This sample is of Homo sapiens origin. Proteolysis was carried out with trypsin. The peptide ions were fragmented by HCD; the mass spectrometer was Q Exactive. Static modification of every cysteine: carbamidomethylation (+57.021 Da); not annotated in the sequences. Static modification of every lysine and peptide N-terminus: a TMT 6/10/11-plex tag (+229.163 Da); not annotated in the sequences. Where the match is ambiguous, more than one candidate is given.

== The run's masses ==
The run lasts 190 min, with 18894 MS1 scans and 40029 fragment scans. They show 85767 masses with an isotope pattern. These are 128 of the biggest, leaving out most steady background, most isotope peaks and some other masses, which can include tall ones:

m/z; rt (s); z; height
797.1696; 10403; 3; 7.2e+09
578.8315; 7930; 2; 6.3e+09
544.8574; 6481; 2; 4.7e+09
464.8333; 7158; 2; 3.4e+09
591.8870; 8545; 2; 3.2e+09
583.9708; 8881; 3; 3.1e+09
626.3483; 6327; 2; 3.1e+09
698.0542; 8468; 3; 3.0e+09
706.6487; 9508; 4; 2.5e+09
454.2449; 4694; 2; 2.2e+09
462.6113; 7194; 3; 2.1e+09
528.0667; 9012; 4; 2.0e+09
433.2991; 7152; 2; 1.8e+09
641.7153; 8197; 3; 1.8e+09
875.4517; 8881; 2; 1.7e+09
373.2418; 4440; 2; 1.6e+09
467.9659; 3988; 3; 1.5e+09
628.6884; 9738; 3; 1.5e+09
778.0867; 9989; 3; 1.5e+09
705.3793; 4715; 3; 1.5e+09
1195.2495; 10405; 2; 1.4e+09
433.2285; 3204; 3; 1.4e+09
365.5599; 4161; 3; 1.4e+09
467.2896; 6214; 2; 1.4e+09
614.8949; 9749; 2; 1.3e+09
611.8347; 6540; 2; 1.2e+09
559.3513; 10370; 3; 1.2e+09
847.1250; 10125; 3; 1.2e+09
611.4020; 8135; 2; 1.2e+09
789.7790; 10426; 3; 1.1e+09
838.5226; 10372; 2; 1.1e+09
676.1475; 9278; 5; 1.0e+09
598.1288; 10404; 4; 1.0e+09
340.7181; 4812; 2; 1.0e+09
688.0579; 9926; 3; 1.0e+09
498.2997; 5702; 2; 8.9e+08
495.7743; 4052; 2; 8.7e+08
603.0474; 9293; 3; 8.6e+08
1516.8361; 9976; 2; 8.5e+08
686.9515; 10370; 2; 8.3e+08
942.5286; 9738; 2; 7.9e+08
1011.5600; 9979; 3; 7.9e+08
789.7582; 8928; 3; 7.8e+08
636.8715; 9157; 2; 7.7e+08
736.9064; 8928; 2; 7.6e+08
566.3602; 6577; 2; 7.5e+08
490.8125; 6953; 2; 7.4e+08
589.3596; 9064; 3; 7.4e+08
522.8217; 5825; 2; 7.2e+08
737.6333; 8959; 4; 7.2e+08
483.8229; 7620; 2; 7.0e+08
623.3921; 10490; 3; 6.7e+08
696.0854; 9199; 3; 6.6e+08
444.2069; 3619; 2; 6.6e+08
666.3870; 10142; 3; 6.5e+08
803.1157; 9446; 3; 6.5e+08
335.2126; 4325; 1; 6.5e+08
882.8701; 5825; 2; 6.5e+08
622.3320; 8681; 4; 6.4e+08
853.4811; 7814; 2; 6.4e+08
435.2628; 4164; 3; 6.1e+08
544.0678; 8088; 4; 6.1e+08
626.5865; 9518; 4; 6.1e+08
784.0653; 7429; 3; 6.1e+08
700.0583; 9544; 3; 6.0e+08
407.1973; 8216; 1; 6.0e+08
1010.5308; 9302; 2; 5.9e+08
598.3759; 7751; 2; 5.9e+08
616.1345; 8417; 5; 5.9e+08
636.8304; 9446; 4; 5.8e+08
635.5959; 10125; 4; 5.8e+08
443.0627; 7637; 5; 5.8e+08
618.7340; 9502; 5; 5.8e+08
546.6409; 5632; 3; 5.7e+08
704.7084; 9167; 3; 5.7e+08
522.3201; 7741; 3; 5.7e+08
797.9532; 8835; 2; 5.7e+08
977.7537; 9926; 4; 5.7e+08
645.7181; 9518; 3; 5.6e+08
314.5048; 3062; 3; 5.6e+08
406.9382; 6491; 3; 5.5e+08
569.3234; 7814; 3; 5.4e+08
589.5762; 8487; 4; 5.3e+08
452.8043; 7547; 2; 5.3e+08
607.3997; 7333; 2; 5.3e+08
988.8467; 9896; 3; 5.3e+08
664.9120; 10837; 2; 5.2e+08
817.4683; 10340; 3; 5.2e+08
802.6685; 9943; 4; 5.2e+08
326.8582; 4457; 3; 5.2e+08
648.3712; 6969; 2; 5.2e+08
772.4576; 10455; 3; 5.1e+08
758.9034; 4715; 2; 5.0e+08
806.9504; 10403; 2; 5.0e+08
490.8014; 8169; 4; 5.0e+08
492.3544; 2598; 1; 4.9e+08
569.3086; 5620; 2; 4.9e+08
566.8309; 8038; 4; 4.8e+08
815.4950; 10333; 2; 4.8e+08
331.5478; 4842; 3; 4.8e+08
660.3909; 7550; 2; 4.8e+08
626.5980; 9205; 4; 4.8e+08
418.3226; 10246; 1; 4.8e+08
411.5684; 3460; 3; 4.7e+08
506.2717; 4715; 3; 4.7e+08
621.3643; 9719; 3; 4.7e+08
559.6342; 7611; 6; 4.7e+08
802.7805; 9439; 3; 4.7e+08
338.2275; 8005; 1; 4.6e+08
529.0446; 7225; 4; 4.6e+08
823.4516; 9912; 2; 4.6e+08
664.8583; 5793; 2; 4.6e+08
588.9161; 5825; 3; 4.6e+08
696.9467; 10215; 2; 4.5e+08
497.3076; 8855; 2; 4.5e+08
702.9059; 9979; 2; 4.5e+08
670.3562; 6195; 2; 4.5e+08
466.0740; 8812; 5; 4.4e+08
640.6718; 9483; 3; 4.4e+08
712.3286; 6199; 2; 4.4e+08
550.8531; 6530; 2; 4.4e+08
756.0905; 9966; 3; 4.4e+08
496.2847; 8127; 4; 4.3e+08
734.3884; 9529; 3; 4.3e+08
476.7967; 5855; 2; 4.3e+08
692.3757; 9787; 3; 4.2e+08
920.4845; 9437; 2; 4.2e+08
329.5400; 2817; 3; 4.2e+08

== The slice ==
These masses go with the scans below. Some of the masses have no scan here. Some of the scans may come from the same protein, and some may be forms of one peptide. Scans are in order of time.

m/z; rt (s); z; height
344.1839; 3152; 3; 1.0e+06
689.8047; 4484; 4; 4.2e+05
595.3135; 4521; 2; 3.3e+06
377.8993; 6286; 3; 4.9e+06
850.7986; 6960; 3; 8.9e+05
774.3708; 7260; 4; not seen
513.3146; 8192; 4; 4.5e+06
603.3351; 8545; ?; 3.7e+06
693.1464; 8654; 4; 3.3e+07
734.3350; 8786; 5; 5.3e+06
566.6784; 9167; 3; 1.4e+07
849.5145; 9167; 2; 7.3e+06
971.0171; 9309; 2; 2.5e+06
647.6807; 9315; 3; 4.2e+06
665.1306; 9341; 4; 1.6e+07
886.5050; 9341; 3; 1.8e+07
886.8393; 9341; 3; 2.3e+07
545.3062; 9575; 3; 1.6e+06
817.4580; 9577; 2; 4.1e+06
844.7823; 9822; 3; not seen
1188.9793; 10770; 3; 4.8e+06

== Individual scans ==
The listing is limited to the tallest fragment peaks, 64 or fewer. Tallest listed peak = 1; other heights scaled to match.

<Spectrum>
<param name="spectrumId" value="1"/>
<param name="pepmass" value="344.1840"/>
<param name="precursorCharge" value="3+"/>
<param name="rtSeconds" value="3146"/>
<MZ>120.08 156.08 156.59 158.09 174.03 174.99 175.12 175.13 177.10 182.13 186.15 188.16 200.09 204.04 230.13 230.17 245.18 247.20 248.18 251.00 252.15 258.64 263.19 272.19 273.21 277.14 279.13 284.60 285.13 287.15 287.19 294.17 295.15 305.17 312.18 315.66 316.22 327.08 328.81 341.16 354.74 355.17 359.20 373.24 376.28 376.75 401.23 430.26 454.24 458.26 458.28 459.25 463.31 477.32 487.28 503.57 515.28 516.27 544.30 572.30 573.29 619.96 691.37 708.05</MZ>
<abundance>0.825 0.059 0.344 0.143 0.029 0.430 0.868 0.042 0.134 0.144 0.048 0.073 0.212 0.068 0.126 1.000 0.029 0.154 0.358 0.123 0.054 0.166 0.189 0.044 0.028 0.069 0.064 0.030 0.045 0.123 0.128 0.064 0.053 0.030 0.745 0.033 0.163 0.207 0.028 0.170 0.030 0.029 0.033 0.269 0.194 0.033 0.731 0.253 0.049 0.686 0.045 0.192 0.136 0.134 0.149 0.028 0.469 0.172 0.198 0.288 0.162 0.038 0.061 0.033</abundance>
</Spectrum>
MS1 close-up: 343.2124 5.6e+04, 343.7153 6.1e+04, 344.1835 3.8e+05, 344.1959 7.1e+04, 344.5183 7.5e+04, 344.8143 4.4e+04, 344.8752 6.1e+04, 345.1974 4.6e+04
Candidate peptides: {"GGGGGGFHR": "confident, 99%"}
Ions assigned: [(120.08, "imm F"), (156.59, "y2²⁺"), (158.09, "y1-NH3"), (175.12, "y1"), (230.13, "y3²⁺"), (230.17, "cleaved tag"), (258.64, "y4²⁺"), (285.13, "internal FH"), (287.15, "y5²⁺"), (287.19, "b1"), (294.17, "y2-H2O"), (295.15, "y2-NH3"), (312.18, "y2"), (315.66, "y6²⁺"), (316.22, "a2"), (373.24, "a3"), (401.23, "b3"), (430.26, "a4"), (458.26, "b4"), (459.25, "y3"), (487.28, "a5"), (515.28, "b5"), (516.27, "y4"), (544.30, "a6"), (572.30, "b6"), (573.29, "y5")]

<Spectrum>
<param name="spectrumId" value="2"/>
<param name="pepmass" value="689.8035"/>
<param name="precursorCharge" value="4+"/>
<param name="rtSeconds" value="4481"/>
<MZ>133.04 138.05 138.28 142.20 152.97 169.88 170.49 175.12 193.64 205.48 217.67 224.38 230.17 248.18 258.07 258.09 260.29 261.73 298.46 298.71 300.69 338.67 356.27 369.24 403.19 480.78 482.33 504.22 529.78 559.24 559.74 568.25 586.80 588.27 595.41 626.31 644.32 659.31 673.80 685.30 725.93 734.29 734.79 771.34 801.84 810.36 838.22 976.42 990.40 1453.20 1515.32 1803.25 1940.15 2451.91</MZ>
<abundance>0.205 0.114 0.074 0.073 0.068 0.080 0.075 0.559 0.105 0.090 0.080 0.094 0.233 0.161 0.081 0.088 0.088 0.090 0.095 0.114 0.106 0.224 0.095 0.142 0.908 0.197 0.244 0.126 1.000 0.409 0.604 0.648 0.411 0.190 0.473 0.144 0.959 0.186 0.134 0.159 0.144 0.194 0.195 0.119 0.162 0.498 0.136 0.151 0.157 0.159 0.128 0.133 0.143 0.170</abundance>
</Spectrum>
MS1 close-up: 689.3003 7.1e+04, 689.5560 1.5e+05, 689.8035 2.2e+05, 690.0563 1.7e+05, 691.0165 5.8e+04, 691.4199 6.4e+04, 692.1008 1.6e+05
Candidate peptides: {"RLLCNGDNDCGDQSDEANCRR isolated at M+2": "fairly confident, 90%"}
Ions assigned: [(133.04, "imm C(cam)"), (175.12, "y1"), (193.64, "b1²⁺"), (230.17, "cleaved tag"), (338.67, "y5²⁺"), (403.19, "y6²⁺"), (482.33, "b2-NH3"), (504.22, "y8²⁺"), (529.78, "b7²⁺"), (559.24, "y9-H2O²⁺"), (559.74, "y9-NH3²⁺"), (568.25, "y9²⁺"), (586.80, "b8²⁺"), (588.27, "y4-NH3"), (595.41, "b3-NH3"), (644.32, "b9²⁺"), (659.31, "y5-NH3"), (734.29, "y12²⁺"), (734.79, "y12²⁺ isotope"), (801.84, "b12-NH3²⁺"), (810.36, "b12²⁺"), (990.40, "y8-NH3")]

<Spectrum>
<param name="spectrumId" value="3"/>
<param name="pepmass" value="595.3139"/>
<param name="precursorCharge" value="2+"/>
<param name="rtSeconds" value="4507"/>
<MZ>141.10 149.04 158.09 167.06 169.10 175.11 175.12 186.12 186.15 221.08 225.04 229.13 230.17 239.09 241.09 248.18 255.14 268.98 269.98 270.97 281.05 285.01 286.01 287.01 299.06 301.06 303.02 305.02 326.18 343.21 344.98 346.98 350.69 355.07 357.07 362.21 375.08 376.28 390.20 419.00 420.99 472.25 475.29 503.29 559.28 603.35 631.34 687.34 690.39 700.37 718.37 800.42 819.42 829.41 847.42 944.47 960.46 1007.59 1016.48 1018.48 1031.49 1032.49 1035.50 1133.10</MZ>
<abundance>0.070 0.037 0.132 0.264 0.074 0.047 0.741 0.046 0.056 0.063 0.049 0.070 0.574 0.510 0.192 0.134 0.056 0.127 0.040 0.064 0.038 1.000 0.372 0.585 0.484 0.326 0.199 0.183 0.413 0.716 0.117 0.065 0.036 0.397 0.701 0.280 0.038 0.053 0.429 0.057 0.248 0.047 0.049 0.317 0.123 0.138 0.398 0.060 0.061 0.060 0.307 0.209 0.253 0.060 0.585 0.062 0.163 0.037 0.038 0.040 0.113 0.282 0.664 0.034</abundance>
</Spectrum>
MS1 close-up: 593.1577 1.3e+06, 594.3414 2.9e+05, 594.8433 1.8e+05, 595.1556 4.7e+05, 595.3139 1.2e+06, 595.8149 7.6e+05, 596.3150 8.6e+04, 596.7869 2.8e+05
Candidate peptides: {"CLQSEPAR": "confident, 99%"}
Ions assigned: [(158.09, "y1-NH3"), (175.12, "y1"), (229.13, "y2-NH3"), (230.17, "cleaved tag"), (326.18, "y3-NH3"), (343.21, "y3"), (362.21, "a1"), (390.20, "b1"), (472.25, "y4"), (475.29, "a2"), (503.29, "b2"), (559.28, "y5"), (603.35, "a3"), (631.34, "b3"), (687.34, "y6"), (700.37, "b4-H2O"), (718.37, "b4"), (800.42, "y7"), (819.42, "a5"), (829.41, "b5-H2O"), (847.42, "b5"), (944.47, "b6")]

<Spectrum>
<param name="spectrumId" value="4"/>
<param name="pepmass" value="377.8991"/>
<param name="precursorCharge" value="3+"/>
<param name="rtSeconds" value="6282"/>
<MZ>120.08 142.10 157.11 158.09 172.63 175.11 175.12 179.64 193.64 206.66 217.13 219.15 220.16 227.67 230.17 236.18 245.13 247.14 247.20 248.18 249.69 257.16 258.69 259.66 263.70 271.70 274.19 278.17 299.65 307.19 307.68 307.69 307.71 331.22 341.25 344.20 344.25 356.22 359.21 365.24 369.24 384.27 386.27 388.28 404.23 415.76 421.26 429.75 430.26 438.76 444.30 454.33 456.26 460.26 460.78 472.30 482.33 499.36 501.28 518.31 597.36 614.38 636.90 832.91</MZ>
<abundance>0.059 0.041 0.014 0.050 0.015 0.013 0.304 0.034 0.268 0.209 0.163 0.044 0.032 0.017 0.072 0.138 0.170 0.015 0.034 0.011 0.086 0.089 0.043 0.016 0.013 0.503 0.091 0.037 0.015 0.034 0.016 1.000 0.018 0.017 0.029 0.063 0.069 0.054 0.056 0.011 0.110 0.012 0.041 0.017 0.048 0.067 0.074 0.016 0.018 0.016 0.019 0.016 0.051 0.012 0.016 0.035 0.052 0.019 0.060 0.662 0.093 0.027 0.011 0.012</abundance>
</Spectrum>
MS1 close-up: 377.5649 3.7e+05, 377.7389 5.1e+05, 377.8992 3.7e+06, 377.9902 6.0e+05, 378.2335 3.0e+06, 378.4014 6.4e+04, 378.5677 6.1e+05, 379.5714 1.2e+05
Candidate peptides: {"RIDPFVR": "confident, 99%"}
Ions assigned: [(120.08, "imm F"), (157.11, "y1-H2O"), (158.09, "y1-NH3"), (175.12, "y1"), (193.64, "b1²⁺"), (217.13, "internal PF-CO"), (219.15, "internal FV-CO"), (230.17, "cleaved tag"), (245.13, "internal PF"), (247.14, "internal FV"), (257.16, "y2-NH3"), (259.66, "y4²⁺"), (274.19, "y2"), (307.69, "b3²⁺"), (344.20, "internal PFV"), (356.22, "b4²⁺"), (386.27, "b1"), (404.23, "y3-NH3"), (421.26, "y3"), (429.75, "b5²⁺"), (430.26, "b5²⁺ isotope"), (482.33, "b2-NH3"), (499.36, "b2"), (501.28, "y4-NH3"), (518.31, "y4"), (597.36, "b3-NH3"), (614.38, "b3")]

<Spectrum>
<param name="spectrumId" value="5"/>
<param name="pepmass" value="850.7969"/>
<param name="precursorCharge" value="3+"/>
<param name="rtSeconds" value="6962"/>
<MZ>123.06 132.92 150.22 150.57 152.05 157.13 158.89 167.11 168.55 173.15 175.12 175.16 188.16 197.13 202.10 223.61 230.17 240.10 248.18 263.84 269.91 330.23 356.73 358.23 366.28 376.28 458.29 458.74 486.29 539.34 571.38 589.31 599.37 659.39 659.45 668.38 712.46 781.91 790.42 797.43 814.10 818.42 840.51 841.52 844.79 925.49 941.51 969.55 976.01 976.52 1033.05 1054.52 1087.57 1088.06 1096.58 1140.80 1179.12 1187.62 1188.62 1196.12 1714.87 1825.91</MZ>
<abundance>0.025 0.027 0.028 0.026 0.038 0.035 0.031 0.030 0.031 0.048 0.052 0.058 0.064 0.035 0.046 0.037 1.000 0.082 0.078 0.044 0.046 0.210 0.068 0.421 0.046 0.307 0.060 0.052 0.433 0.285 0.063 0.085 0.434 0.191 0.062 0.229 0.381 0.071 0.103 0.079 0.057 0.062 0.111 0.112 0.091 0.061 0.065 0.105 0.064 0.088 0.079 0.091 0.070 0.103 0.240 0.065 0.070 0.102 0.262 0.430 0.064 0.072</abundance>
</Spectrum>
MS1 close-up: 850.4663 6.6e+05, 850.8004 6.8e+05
Candidate peptides: {"QQLLQEQQLREQEEYK isolated at M+2": "fairly confident, 90%"}
Ions assigned: [(230.17, "cleaved tag"), (330.23, "a1"), (358.23, "b1"), (376.28, "y1"), (458.29, "a2"), (486.29, "b2"), (539.34, "y2"), (571.38, "a3"), (599.37, "b3"), (668.38, "y3"), (712.46, "b4"), (790.42, "y10²⁺"), (797.43, "y4"), (840.51, "b5"), (841.52, "b5 isotope"), (925.49, "y5"), (969.55, "b6"), (1054.52, "y6"), (1087.57, "y15-NH3²⁺"), (1088.06, "y15-NH3²⁺ isotope")]

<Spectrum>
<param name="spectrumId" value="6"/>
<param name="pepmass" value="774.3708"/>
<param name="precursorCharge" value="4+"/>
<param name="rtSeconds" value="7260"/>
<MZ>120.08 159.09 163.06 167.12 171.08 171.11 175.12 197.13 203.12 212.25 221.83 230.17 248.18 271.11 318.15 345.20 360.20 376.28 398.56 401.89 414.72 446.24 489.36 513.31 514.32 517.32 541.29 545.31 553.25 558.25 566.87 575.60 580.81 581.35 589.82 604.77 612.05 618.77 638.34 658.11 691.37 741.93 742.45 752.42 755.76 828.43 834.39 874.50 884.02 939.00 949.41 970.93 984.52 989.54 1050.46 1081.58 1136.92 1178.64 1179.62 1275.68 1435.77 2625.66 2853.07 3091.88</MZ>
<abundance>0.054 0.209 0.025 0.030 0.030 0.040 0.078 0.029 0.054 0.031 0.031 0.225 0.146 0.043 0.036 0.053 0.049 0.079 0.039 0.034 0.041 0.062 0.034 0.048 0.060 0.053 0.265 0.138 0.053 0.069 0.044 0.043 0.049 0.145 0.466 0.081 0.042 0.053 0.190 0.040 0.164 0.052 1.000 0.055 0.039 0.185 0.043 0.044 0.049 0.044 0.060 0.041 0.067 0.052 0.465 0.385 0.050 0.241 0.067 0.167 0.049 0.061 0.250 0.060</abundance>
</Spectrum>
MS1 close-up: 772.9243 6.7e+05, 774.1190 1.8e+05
Candidate peptides: {"DTVCEDM[Oxidation]TFSTWTPPPGVHSQTLSR": "fairly confident, 90%"}
Ions assigned: [(120.08, "imm F"), (159.09, "imm W"), (175.12, "y1"), (230.17, "cleaved tag"), (345.20, "b1"), (414.72, "y7²⁺"), (446.24, "b2"), (517.32, "a3"), (541.29, "y10²⁺"), (545.31, "b3"), (580.81, "y11-H2O²⁺"), (589.82, "y11²⁺"), (638.34, "y12²⁺"), (691.37, "y6"), (828.43, "y7"), (834.39, "b5"), (949.41, "b6"), (984.52, "y9"), (1081.58, "y10"), (1178.64, "y11"), (1275.68, "y12")]

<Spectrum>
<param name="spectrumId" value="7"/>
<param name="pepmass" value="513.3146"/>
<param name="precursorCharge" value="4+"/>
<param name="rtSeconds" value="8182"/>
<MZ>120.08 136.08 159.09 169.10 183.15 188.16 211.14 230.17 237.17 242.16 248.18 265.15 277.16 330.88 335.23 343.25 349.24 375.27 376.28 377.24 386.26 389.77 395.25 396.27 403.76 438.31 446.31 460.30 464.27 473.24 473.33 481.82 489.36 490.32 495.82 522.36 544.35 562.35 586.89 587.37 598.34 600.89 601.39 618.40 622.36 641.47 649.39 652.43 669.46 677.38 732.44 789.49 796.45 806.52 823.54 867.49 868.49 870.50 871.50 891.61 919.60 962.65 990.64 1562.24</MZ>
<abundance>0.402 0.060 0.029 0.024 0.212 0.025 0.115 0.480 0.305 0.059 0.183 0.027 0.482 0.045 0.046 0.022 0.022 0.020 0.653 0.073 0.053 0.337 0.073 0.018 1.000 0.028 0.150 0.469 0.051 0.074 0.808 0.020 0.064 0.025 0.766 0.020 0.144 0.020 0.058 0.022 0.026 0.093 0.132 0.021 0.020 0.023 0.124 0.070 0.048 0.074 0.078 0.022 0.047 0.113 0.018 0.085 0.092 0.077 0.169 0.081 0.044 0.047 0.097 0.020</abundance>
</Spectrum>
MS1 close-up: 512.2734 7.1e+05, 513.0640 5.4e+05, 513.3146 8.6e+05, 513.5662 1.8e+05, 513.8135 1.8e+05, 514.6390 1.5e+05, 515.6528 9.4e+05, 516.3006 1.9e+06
Candidate peptides: {"RVLAHLAPLFDNPK isolated at M+1": "confident, 99%"}
Ions assigned: [(120.08, "imm F"), (169.10, "internal AP"), (183.15, "internal PL-CO"), (211.14, "internal PL"), (230.17, "cleaved tag"), (237.17, "y2²⁺"), (330.88, "b7³⁺"), (335.23, "b4²⁺"), (376.28, "y1"), (395.25, "b5-NH3²⁺"), (403.76, "b5²⁺"), (460.30, "b6²⁺"), (473.24, "internal PLFD"), (473.33, "y2"), (495.82, "b7²⁺"), (544.35, "b8²⁺"), (587.37, "y3"), (600.89, "b9²⁺"), (601.39, "b9²⁺ isotope"), (641.47, "a4"), (652.43, "b4-NH3"), (669.46, "b4"), (789.49, "b5-NH3"), (806.52, "b5"), (891.61, "a6"), (919.60, "b6"), (962.65, "a7"), (990.64, "b7")]

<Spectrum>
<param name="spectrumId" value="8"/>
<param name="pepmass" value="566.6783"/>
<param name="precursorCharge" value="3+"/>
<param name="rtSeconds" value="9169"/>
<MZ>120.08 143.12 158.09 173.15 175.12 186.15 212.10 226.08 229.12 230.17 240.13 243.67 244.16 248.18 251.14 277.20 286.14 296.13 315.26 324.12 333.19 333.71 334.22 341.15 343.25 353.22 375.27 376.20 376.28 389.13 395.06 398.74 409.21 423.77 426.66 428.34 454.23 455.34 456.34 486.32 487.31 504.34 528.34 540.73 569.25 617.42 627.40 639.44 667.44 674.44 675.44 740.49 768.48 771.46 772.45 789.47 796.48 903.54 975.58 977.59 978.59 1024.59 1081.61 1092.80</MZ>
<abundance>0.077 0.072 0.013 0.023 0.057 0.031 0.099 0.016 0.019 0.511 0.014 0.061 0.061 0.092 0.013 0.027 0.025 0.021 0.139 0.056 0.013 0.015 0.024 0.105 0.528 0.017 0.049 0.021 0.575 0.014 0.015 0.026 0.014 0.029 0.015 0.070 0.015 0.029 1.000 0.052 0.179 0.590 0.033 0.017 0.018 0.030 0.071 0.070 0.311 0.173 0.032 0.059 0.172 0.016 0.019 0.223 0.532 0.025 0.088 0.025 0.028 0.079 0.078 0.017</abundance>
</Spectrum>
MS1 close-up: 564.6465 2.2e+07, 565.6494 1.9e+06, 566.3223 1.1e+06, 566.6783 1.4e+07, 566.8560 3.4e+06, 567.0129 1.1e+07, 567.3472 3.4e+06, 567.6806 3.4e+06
Candidate peptides: {"LLPNEIDGLQK": "confident, 99%"}
Ions assigned: [(212.10, "internal PN"), (229.12, "internal ID"), (230.17, "cleaved tag"), (244.16, "y2-NH3²⁺"), (286.14, "internal IDG"), (315.26, "a1"), (341.15, "internal PNE"), (343.25, "b1"), (376.28, "y1"), (428.34, "a2"), (454.23, "internal LPNE"), (456.34, "b2"), (486.32, "y2-H2O"), (487.31, "y2-NH3"), (504.34, "y2"), (569.25, "internal PNEID"), (617.42, "y3"), (639.44, "a4"), (667.44, "b4"), (674.44, "y4"), (768.48, "a5"), (771.46, "y5-H2O"), (789.47, "y5"), (796.48, "b5"), (1024.59, "b7"), (1081.61, "b8")]

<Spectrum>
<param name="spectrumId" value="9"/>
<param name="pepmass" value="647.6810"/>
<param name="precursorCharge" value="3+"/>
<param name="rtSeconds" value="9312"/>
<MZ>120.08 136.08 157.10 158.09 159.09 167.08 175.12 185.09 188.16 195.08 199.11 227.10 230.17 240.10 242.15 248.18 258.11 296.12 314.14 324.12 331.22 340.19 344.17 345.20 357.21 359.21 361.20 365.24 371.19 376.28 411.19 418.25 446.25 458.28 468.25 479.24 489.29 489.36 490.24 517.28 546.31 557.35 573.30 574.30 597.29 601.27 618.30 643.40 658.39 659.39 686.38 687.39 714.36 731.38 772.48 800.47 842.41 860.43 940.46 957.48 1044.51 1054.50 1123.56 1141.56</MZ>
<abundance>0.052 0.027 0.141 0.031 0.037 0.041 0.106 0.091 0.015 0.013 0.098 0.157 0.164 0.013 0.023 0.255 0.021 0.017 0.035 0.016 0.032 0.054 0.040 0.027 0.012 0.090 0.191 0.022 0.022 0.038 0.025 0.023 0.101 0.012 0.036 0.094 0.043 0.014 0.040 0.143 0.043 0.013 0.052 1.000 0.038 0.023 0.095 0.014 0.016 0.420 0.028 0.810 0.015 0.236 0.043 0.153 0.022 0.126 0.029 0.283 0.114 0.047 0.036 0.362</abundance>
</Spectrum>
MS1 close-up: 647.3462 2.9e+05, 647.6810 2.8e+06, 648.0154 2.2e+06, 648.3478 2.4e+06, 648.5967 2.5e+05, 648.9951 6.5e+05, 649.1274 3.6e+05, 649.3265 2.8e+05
Candidate peptides: {"ESAGLIPSPELQEWR": "confident, 99%"}
Ions assigned: [(157.10, "internal PS-CO"), (158.09, "y1-NH3"), (159.09, "imm W"), (167.08, "internal PS-H2O"), (175.12, "y1"), (185.09, "internal PS"), (199.11, "internal PE-CO"), (227.10, "internal PE"), (230.17, "cleaved tag"), (240.10, "internal QE-H2O"), (242.15, "internal LQ"), (258.11, "internal QE"), (296.12, "internal SPE-H2O"), (314.14, "internal SPE"), (331.22, "a1"), (340.19, "internal PEL"), (344.17, "y2-NH3"), (359.21, "b1"), (361.20, "y2"), (371.19, "internal ELQ"), (411.19, "internal PSPE"), (418.25, "a2"), (446.25, "b2"), (468.25, "internal PELQ"), (479.24, "y7²⁺"), (489.29, "a3"), (490.24, "y3"), (517.28, "b3"), (546.31, "a4"), (574.30, "b4"), (597.29, "internal PELQE"), (601.27, "y4-NH3"), (618.30, "y4"), (659.39, "a5"), (687.39, "b5"), (714.36, "y5-NH3"), (731.38, "y5"), (772.48, "a6"), (800.47, "b6"), (842.41, "y6-H2O"), (860.43, "y6"), (940.46, "y7-NH3"), (957.48, "y7"), (1044.51, "y8"), (1123.56, "y9-H2O"), (1141.56, "y9")]

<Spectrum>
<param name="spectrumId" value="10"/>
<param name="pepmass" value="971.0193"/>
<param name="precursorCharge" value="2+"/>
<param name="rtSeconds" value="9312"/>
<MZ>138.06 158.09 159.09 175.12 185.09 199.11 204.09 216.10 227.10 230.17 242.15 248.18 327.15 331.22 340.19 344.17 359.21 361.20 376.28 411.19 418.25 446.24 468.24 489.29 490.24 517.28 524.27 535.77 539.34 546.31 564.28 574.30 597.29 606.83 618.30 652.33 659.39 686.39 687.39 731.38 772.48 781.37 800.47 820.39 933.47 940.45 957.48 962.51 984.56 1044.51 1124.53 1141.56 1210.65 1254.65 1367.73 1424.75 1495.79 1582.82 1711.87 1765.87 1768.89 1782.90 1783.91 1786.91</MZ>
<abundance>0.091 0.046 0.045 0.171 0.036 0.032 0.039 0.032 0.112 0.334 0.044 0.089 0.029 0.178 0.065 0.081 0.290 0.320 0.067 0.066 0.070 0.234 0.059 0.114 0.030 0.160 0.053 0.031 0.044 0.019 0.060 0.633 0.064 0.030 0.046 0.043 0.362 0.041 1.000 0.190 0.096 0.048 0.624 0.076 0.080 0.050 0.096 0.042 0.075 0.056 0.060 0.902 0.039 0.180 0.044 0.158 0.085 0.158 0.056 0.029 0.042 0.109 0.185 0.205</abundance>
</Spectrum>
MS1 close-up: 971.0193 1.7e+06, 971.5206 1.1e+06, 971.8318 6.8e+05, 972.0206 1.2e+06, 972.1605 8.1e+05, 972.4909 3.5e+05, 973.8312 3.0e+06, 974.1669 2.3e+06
Same neutral mass as scan 9, in a different charge state and at about the same time. Recurring here: scan 9's y1, y2, y3, y4, y5, y7, y8 and y9.
Candidate peptides: {"ESAGLIPSPELQEWR": "confident, 99%"}
Ions assigned: [(158.09, "y1-NH3"), (159.09, "imm W"), (175.12, "y1"), (185.09, "internal PS"), (199.11, "internal PE-CO"), (216.10, "internal SAG"), (227.10, "internal PE"), (230.17, "cleaved tag"), (242.15, "internal LQ"), (331.22, "a1"), (340.19, "internal PEL"), (344.17, "y2-NH3"), (359.21, "b1"), (361.20, "y2"), (411.19, "internal PSPE"), (418.25, "a2"), (446.24, "b2"), (468.24, "internal PELQ"), (489.29, "a3"), (490.24, "y3"), (517.28, "b3"), (524.27, "internal PSPEL"), (546.31, "a4"), (574.30, "b4"), (597.29, "internal PELQE"), (618.30, "y4"), (652.33, "internal PSPELQ"), (659.39, "a5"), (687.39, "b5"), (731.38, "y5"), (772.48, "a6"), (800.47, "b6"), (940.45, "y7-NH3"), (957.48, "y7"), (962.51, "precursor-NH3²⁺"), (984.56, "b8"), (1044.51, "y8"), (1124.53, "y9-NH3"), (1141.56, "y9"), (1210.65, "b10"), (1254.65, "y10"), (1367.73, "y11"), (1424.75, "y12"), (1495.79, "y13"), (1582.82, "y14")]

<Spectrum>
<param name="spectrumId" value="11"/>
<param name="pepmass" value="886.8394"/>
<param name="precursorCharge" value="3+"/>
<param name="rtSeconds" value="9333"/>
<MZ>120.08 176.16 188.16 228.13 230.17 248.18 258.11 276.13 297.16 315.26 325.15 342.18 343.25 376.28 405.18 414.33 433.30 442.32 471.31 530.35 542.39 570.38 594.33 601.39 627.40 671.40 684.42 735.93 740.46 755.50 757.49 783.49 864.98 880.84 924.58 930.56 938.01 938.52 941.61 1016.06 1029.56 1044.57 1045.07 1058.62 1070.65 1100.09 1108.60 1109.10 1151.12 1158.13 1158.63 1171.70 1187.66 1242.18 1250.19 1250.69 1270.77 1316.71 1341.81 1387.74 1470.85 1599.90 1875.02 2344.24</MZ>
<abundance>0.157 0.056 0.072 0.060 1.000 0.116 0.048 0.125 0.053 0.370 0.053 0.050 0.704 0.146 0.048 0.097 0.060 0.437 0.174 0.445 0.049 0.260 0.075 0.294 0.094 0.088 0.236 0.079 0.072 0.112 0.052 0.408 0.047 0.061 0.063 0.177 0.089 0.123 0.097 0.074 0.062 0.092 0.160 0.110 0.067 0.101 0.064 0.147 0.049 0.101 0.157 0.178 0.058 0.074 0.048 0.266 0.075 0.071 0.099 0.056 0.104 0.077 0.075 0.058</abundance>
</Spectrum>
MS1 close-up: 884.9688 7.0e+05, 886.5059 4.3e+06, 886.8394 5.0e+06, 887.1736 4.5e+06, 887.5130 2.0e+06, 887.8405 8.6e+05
Candidate peptides: {"LVQGGVFQEEAVTEALRAPGK isolated at M+1": "confident, 99%"}
Ions assigned: [(120.08, "imm F"), (228.13, "internal VQ"), (230.17, "cleaved tag"), (258.11, "internal QE"), (276.13, "internal FQ"), (315.26, "a1"), (342.18, "internal VQGG"), (343.25, "b1"), (376.28, "y1"), (405.18, "internal FQE"), (414.33, "a2"), (433.30, "y2"), (442.32, "b2"), (471.31, "y7²⁺"), (530.35, "y3"), (542.39, "a3"), (570.38, "b3"), (601.39, "y4"), (627.40, "b4"), (671.40, "y11²⁺"), (684.42, "b5"), (735.93, "y12²⁺"), (740.46, "y5-NH3"), (755.50, "a6"), (757.49, "y5"), (783.49, "b6"), (880.84, "precursor-NH3³⁺"), (924.58, "y7-NH3"), (930.56, "b7"), (938.01, "y15²⁺"), (938.52, "y15²⁺ isotope"), (941.61, "y7"), (1016.06, "y17²⁺"), (1044.57, "y18²⁺"), (1045.07, "y18²⁺ isotope"), (1058.62, "b8"), (1070.65, "y8"), (1100.09, "y19-NH3²⁺"), (1108.60, "y19²⁺"), (1109.10, "y19²⁺ isotope"), (1158.13, "y20²⁺"), (1158.63, "y20²⁺ isotope"), (1171.70, "y9"), (1187.66, "b9"), (1270.77, "y10"), (1316.71, "b10"), (1341.81, "y11"), (1387.74, "b11"), (1470.85, "y12"), (1599.90, "y13"), (1875.02, "y15")]

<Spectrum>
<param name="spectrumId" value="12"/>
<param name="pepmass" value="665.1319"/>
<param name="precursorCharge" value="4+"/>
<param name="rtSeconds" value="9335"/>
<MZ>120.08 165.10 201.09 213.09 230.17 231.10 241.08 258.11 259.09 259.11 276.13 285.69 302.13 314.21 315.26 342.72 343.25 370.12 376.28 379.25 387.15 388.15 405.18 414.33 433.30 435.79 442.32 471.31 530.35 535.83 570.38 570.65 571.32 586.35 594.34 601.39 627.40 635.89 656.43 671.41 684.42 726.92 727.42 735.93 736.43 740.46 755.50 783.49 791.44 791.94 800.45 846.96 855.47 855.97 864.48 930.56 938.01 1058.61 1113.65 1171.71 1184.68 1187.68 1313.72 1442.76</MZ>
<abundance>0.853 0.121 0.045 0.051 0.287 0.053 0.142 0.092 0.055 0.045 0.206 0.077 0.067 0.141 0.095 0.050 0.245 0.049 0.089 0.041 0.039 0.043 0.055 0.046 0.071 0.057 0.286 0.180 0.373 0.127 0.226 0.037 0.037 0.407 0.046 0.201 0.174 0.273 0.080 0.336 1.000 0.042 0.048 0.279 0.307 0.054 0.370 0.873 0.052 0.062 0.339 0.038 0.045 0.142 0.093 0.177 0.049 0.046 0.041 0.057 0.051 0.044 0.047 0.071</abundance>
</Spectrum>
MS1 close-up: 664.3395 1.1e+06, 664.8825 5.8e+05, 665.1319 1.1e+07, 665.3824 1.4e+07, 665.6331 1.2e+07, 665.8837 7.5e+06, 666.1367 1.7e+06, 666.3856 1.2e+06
Candidate peptides: {"LVQGGVFQEEAVTEALRAPGK": "confident, 99%"}
Ions assigned: [(120.08, "imm F"), (201.09, "internal EA"), (213.09, "internal TE-H2O"), (230.17, "cleaved tag"), (231.10, "internal TE"), (241.08, "internal EE-H2O"), (258.11, "internal QE"), (259.09, "internal EE"), (276.13, "internal FQ"), (302.13, "internal TEA"), (315.26, "a1"), (343.25, "b1"), (376.28, "y1"), (379.25, "y5²⁺"), (387.15, "internal QEE"), (405.18, "internal FQE"), (414.33, "a2"), (433.30, "y2"), (435.79, "y6²⁺"), (442.32, "b2"), (471.31, "y7²⁺"), (530.35, "y3"), (535.83, "y8²⁺"), (570.38, "b3"), (586.35, "y9²⁺"), (601.39, "y4"), (627.40, "b4"), (635.89, "y10²⁺"), (656.43, "a5"), (671.41, "y11²⁺"), (684.42, "b5"), (726.92, "y12-H2O²⁺"), (727.42, "y12-H2O²⁺ isotope"), (735.93, "y12²⁺"), (736.43, "y12²⁺ isotope"), (740.46, "y5-NH3"), (755.50, "a6"), (783.49, "b6"), (791.44, "y13-H2O²⁺"), (791.94, "y13-H2O²⁺ isotope"), (800.45, "y13²⁺"), (855.47, "y14-H2O²⁺"), (855.97, "y14-NH3²⁺"), (864.48, "y14²⁺"), (930.56, "b7"), (938.01, "y15²⁺"), (1058.61, "b8"), (1171.71, "y9")]

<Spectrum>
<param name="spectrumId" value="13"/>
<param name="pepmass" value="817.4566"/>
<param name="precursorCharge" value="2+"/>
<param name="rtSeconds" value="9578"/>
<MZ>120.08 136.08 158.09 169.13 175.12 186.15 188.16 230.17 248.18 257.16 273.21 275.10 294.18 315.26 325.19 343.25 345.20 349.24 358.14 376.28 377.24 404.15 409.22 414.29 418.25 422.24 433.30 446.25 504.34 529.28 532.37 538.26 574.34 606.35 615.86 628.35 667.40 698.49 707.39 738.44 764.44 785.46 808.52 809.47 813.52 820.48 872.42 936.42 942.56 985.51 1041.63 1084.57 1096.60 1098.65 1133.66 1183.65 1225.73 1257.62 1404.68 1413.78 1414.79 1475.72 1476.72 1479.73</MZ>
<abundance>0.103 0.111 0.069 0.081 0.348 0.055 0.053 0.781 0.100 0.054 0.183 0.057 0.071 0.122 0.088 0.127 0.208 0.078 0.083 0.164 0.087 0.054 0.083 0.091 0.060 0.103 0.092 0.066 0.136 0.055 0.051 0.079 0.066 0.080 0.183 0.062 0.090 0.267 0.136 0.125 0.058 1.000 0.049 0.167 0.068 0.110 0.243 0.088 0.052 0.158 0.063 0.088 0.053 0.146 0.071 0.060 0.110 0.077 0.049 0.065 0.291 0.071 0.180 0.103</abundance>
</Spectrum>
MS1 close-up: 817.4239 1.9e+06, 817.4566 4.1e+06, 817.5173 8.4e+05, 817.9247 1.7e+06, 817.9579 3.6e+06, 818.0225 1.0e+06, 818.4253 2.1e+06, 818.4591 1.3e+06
Candidate peptides: {"DTM[Oxidation]VEDLVVLVR": "confident, 99%"}
Ions assigned: [(158.09, "y1-NH3"), (175.12, "y1"), (230.17, "cleaved tag"), (257.16, "y2-NH3"), (345.20, "b1"), (418.25, "a2"), (446.25, "b2"), (529.28, "b3-CH4SO"), (628.35, "b4-CH4SO"), (698.49, "y6"), (785.46, "precursor-CH4SO²⁺"), (813.52, "y7"), (872.42, "b6-CH4SO"), (936.42, "b6"), (942.56, "y8"), (985.51, "b7-CH4SO"), (1041.63, "y9"), (1084.57, "b8-CH4SO"), (1183.65, "b9-CH4SO")]
Apparently also in the isolation window: FTGATIFEEYAR [z=2] - y3 409.22, y4 538.26, b4 606.35, b5 707.39, b6 820.48, b8 1096.60, y11 1257.62

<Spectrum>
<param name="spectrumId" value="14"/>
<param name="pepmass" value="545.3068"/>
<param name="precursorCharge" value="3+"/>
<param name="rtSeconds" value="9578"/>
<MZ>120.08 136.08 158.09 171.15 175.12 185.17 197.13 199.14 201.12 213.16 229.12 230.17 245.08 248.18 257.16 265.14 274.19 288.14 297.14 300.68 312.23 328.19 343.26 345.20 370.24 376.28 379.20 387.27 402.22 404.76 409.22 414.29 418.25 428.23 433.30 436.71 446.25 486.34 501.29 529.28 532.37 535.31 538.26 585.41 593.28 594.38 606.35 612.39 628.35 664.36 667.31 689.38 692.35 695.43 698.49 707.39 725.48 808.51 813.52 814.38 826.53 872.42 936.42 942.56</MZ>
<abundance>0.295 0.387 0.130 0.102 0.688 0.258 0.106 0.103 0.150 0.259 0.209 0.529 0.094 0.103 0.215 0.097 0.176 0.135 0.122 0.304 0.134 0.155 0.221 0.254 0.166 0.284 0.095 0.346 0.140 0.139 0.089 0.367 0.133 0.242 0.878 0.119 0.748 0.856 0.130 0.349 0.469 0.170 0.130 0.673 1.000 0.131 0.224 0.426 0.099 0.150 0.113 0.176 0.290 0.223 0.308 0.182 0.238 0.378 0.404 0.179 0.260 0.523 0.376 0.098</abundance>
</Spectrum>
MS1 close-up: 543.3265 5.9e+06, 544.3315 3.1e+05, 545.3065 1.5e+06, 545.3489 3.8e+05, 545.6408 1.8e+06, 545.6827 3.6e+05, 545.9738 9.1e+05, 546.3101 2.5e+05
The same neutral mass as scan 13, at another charge and at about the same time. Shared peaks include that scan's b1, b2, b6, y1, y6, y7 and y8.
Candidate peptides: {"DTM[Oxidation]VEDLVVLVR": "confident, 99%"}
Ions assigned: [(158.09, "y1-NH3"), (171.15, "internal VV-CO"), (175.12, "y1"), (185.17, "internal LV-CO"), (199.14, "internal VV"), (201.12, "internal VE-CO"), (213.16, "internal LV"), (229.12, "internal VE"), (230.17, "cleaved tag"), (245.08, "internal ED"), (257.16, "y2-NH3"), (274.19, "y2"), (312.23, "internal LVV"), (328.19, "internal DLV"), (345.20, "b1"), (370.24, "y3-NH3"), (387.27, "y3"), (418.25, "a2"), (428.23, "b2-H2O"), (446.25, "b2"), (486.34, "y4"), (529.28, "b3-CH4SO"), (585.41, "y5"), (593.28, "b3"), (628.35, "b4-CH4SO"), (664.36, "a4"), (692.35, "b4"), (698.49, "y6"), (813.52, "y7"), (872.42, "b6-CH4SO"), (936.42, "b6"), (942.56, "y8")]

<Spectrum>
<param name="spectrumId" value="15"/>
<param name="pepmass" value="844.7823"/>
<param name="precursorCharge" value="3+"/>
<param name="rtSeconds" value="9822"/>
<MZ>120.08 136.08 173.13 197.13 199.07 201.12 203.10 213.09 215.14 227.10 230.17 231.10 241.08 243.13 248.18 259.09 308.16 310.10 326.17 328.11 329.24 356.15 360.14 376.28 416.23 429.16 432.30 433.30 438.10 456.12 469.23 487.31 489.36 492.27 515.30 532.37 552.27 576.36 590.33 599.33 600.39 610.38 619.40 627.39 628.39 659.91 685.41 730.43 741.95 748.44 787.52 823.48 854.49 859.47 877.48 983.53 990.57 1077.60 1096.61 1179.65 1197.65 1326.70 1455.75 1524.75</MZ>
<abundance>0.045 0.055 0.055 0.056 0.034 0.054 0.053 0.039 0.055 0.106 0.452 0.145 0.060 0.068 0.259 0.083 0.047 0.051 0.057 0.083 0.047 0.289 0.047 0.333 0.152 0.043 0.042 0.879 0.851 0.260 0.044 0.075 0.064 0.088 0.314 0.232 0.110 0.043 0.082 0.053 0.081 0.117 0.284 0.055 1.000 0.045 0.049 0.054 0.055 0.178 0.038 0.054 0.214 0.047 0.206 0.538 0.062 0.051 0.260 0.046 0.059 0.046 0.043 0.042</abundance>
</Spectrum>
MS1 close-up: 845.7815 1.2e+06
Candidate peptides: {"GEVLPEEITEESLEESVGK": "confident, 99%"}
Ions assigned: [(173.13, "internal SL-CO"), (197.13, "internal IT-H2O"), (201.12, "internal SL"), (203.10, "internal TE-CO"), (213.09, "internal TE-H2O"), (215.14, "internal IT"), (227.10, "internal PE"), (230.17, "cleaved tag"), (231.10, "internal TE"), (241.08, "internal EE-H2O"), (243.13, "internal EI"), (259.09, "internal EE"), (356.15, "internal PEE"), (360.14, "internal TEE"), (376.28, "y1"), (416.23, "b2"), (433.30, "y2"), (469.23, "internal LPEE"), (487.31, "a3"), (515.30, "b3"), (532.37, "y3"), (600.39, "a4"), (610.38, "b4-H2O"), (619.40, "y4"), (628.39, "b4"), (730.43, "y5-H2O"), (748.44, "y5"), (854.49, "b6"), (859.47, "y6-H2O"), (877.48, "y6"), (983.53, "b7"), (990.57, "y7"), (1077.60, "y8"), (1096.61, "b8"), (1179.65, "b9-H2O"), (1197.65, "b9"), (1326.70, "b10"), (1455.75, "b11")]

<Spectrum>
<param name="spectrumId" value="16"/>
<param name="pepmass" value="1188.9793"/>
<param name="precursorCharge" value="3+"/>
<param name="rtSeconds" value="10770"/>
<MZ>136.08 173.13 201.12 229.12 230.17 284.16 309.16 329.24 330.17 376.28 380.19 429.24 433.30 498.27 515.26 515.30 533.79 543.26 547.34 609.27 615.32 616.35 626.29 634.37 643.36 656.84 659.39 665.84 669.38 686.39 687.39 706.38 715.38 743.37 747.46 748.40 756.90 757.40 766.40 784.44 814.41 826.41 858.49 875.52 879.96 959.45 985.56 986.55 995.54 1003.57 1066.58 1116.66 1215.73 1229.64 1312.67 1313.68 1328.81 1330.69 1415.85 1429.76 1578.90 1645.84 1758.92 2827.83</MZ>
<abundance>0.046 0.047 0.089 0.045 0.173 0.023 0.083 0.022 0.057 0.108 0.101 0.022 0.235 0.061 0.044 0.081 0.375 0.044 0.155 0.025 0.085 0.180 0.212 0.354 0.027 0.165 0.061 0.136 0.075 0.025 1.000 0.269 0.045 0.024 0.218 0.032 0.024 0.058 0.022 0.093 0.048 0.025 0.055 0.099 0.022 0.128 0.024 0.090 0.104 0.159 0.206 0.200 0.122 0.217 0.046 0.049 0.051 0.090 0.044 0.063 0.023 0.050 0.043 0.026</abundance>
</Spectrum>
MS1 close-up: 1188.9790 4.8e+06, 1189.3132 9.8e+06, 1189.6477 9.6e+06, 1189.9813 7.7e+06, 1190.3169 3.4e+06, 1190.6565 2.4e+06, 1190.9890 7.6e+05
Candidate peptides: {"VGETAPPNAYTVTDLVEYSIVIQQLSNGK": "confident, 99%"}
Ions assigned: [(136.08, "imm Y"), (173.13, "internal TV-CO"), (201.12, "internal TV"), (229.12, "internal DL"), (230.17, "cleaved tag"), (309.16, "internal PPN"), (329.24, "b1"), (330.17, "internal TDL"), (376.28, "y1"), (380.19, "internal APPN"), (429.24, "internal VTDL"), (433.30, "y2"), (515.30, "b3"), (543.26, "internal PPNAY"), (547.34, "y3"), (616.35, "b4"), (634.37, "y4"), (659.39, "a5"), (669.38, "b5-H2O"), (687.39, "b5"), (747.46, "y5"), (784.44, "b6"), (858.49, "y6-NH3"), (875.52, "y6"), (985.56, "y7-H2O"), (986.55, "y7-NH3"), (995.54, "b8"), (1003.57, "y7"), (1066.58, "b9"), (1116.66, "y8"), (1215.73, "y9"), (1229.64, "b10"), (1312.67, "b11-H2O"), (1313.68, "b11-H2O isotope"), (1328.81, "y10"), (1330.69, "b11"), (1415.85, "y11"), (1429.76, "b12"), (1578.90, "y12"), (1645.84, "b14"), (1758.92, "b15")]

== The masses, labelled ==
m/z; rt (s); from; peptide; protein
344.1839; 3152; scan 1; GGGGGGFHR; SFPQ
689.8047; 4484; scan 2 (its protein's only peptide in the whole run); RLLCNGDNDCGDQSDEANCRR isolated at M+2; C8B (rests on one peptide)
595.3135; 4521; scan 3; CLQSEPAR; NRBP1
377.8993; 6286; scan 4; RIDPFVR; DDOST
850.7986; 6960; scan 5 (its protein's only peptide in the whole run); QQLLQEQQLREQEEYK isolated at M+2; MAP4K4 (rests on one peptide)
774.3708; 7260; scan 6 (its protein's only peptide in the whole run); DTVCEDM[Oxidation]TFSTWTPPPGVHSQTLSR; ADGRE2 (or a close relative) (rests on one peptide)
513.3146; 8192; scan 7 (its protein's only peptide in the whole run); RVLAHLAPLFDNPK isolated at M+1; INTS3 (rests on one peptide)
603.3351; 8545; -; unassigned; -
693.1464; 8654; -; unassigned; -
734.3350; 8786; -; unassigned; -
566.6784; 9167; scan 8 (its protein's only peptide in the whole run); LLPNEIDGLQK; SERPINB3 (or a close relative) (rests on one peptide)
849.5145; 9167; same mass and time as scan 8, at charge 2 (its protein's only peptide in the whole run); LLPNEIDGLQK; SERPINB3 (or a close relative) (rests on one peptide)
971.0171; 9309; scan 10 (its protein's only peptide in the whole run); ESAGLIPSPELQEWR; MPP1 (rests on one peptide)
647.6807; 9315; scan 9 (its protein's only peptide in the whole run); ESAGLIPSPELQEWR; MPP1 (rests on one peptide)
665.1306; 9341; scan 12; LVQGGVFQEEAVTEALRAPGK; OPLAH
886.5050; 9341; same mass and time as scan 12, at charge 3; LVQGGVFQEEAVTEALRAPGK; OPLAH
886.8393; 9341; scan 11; LVQGGVFQEEAVTEALRAPGK isolated at M+1; OPLAH
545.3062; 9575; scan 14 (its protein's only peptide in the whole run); DTM[Oxidation]VEDLVVLVR; C8B (rests on one peptide)
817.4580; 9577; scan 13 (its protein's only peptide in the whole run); DTM[Oxidation]VEDLVVLVR; C8B (rests on one peptide)
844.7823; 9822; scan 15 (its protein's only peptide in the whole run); GEVLPEEITEESLEESVGK; INTS3 (rests on one peptide)
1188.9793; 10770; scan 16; VGETAPPNAYTVTDLVEYSIVIQQLSNGK; DDOST

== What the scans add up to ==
- Scans 2, 13 and 14: 2 peptides of Complement component C8 beta chain (C8B, P07358). These scans cover residues 137-157 and 417-428 of its 591 residues.
- Scans 4 and 16: 2 peptides of Dolichyl-diphosphooligosaccharide--protein glycosyltransferase 48 kDa subunit (DDOST, P39656). These scans cover residues 316-344 and 359-365 of its 456 residues.
- Scans 7 and 15: 2 peptides of Integrator complex subunit 3 (INTS3, Q68E01). These scans cover residues 468-481 and 633-651 of its 1043 residues.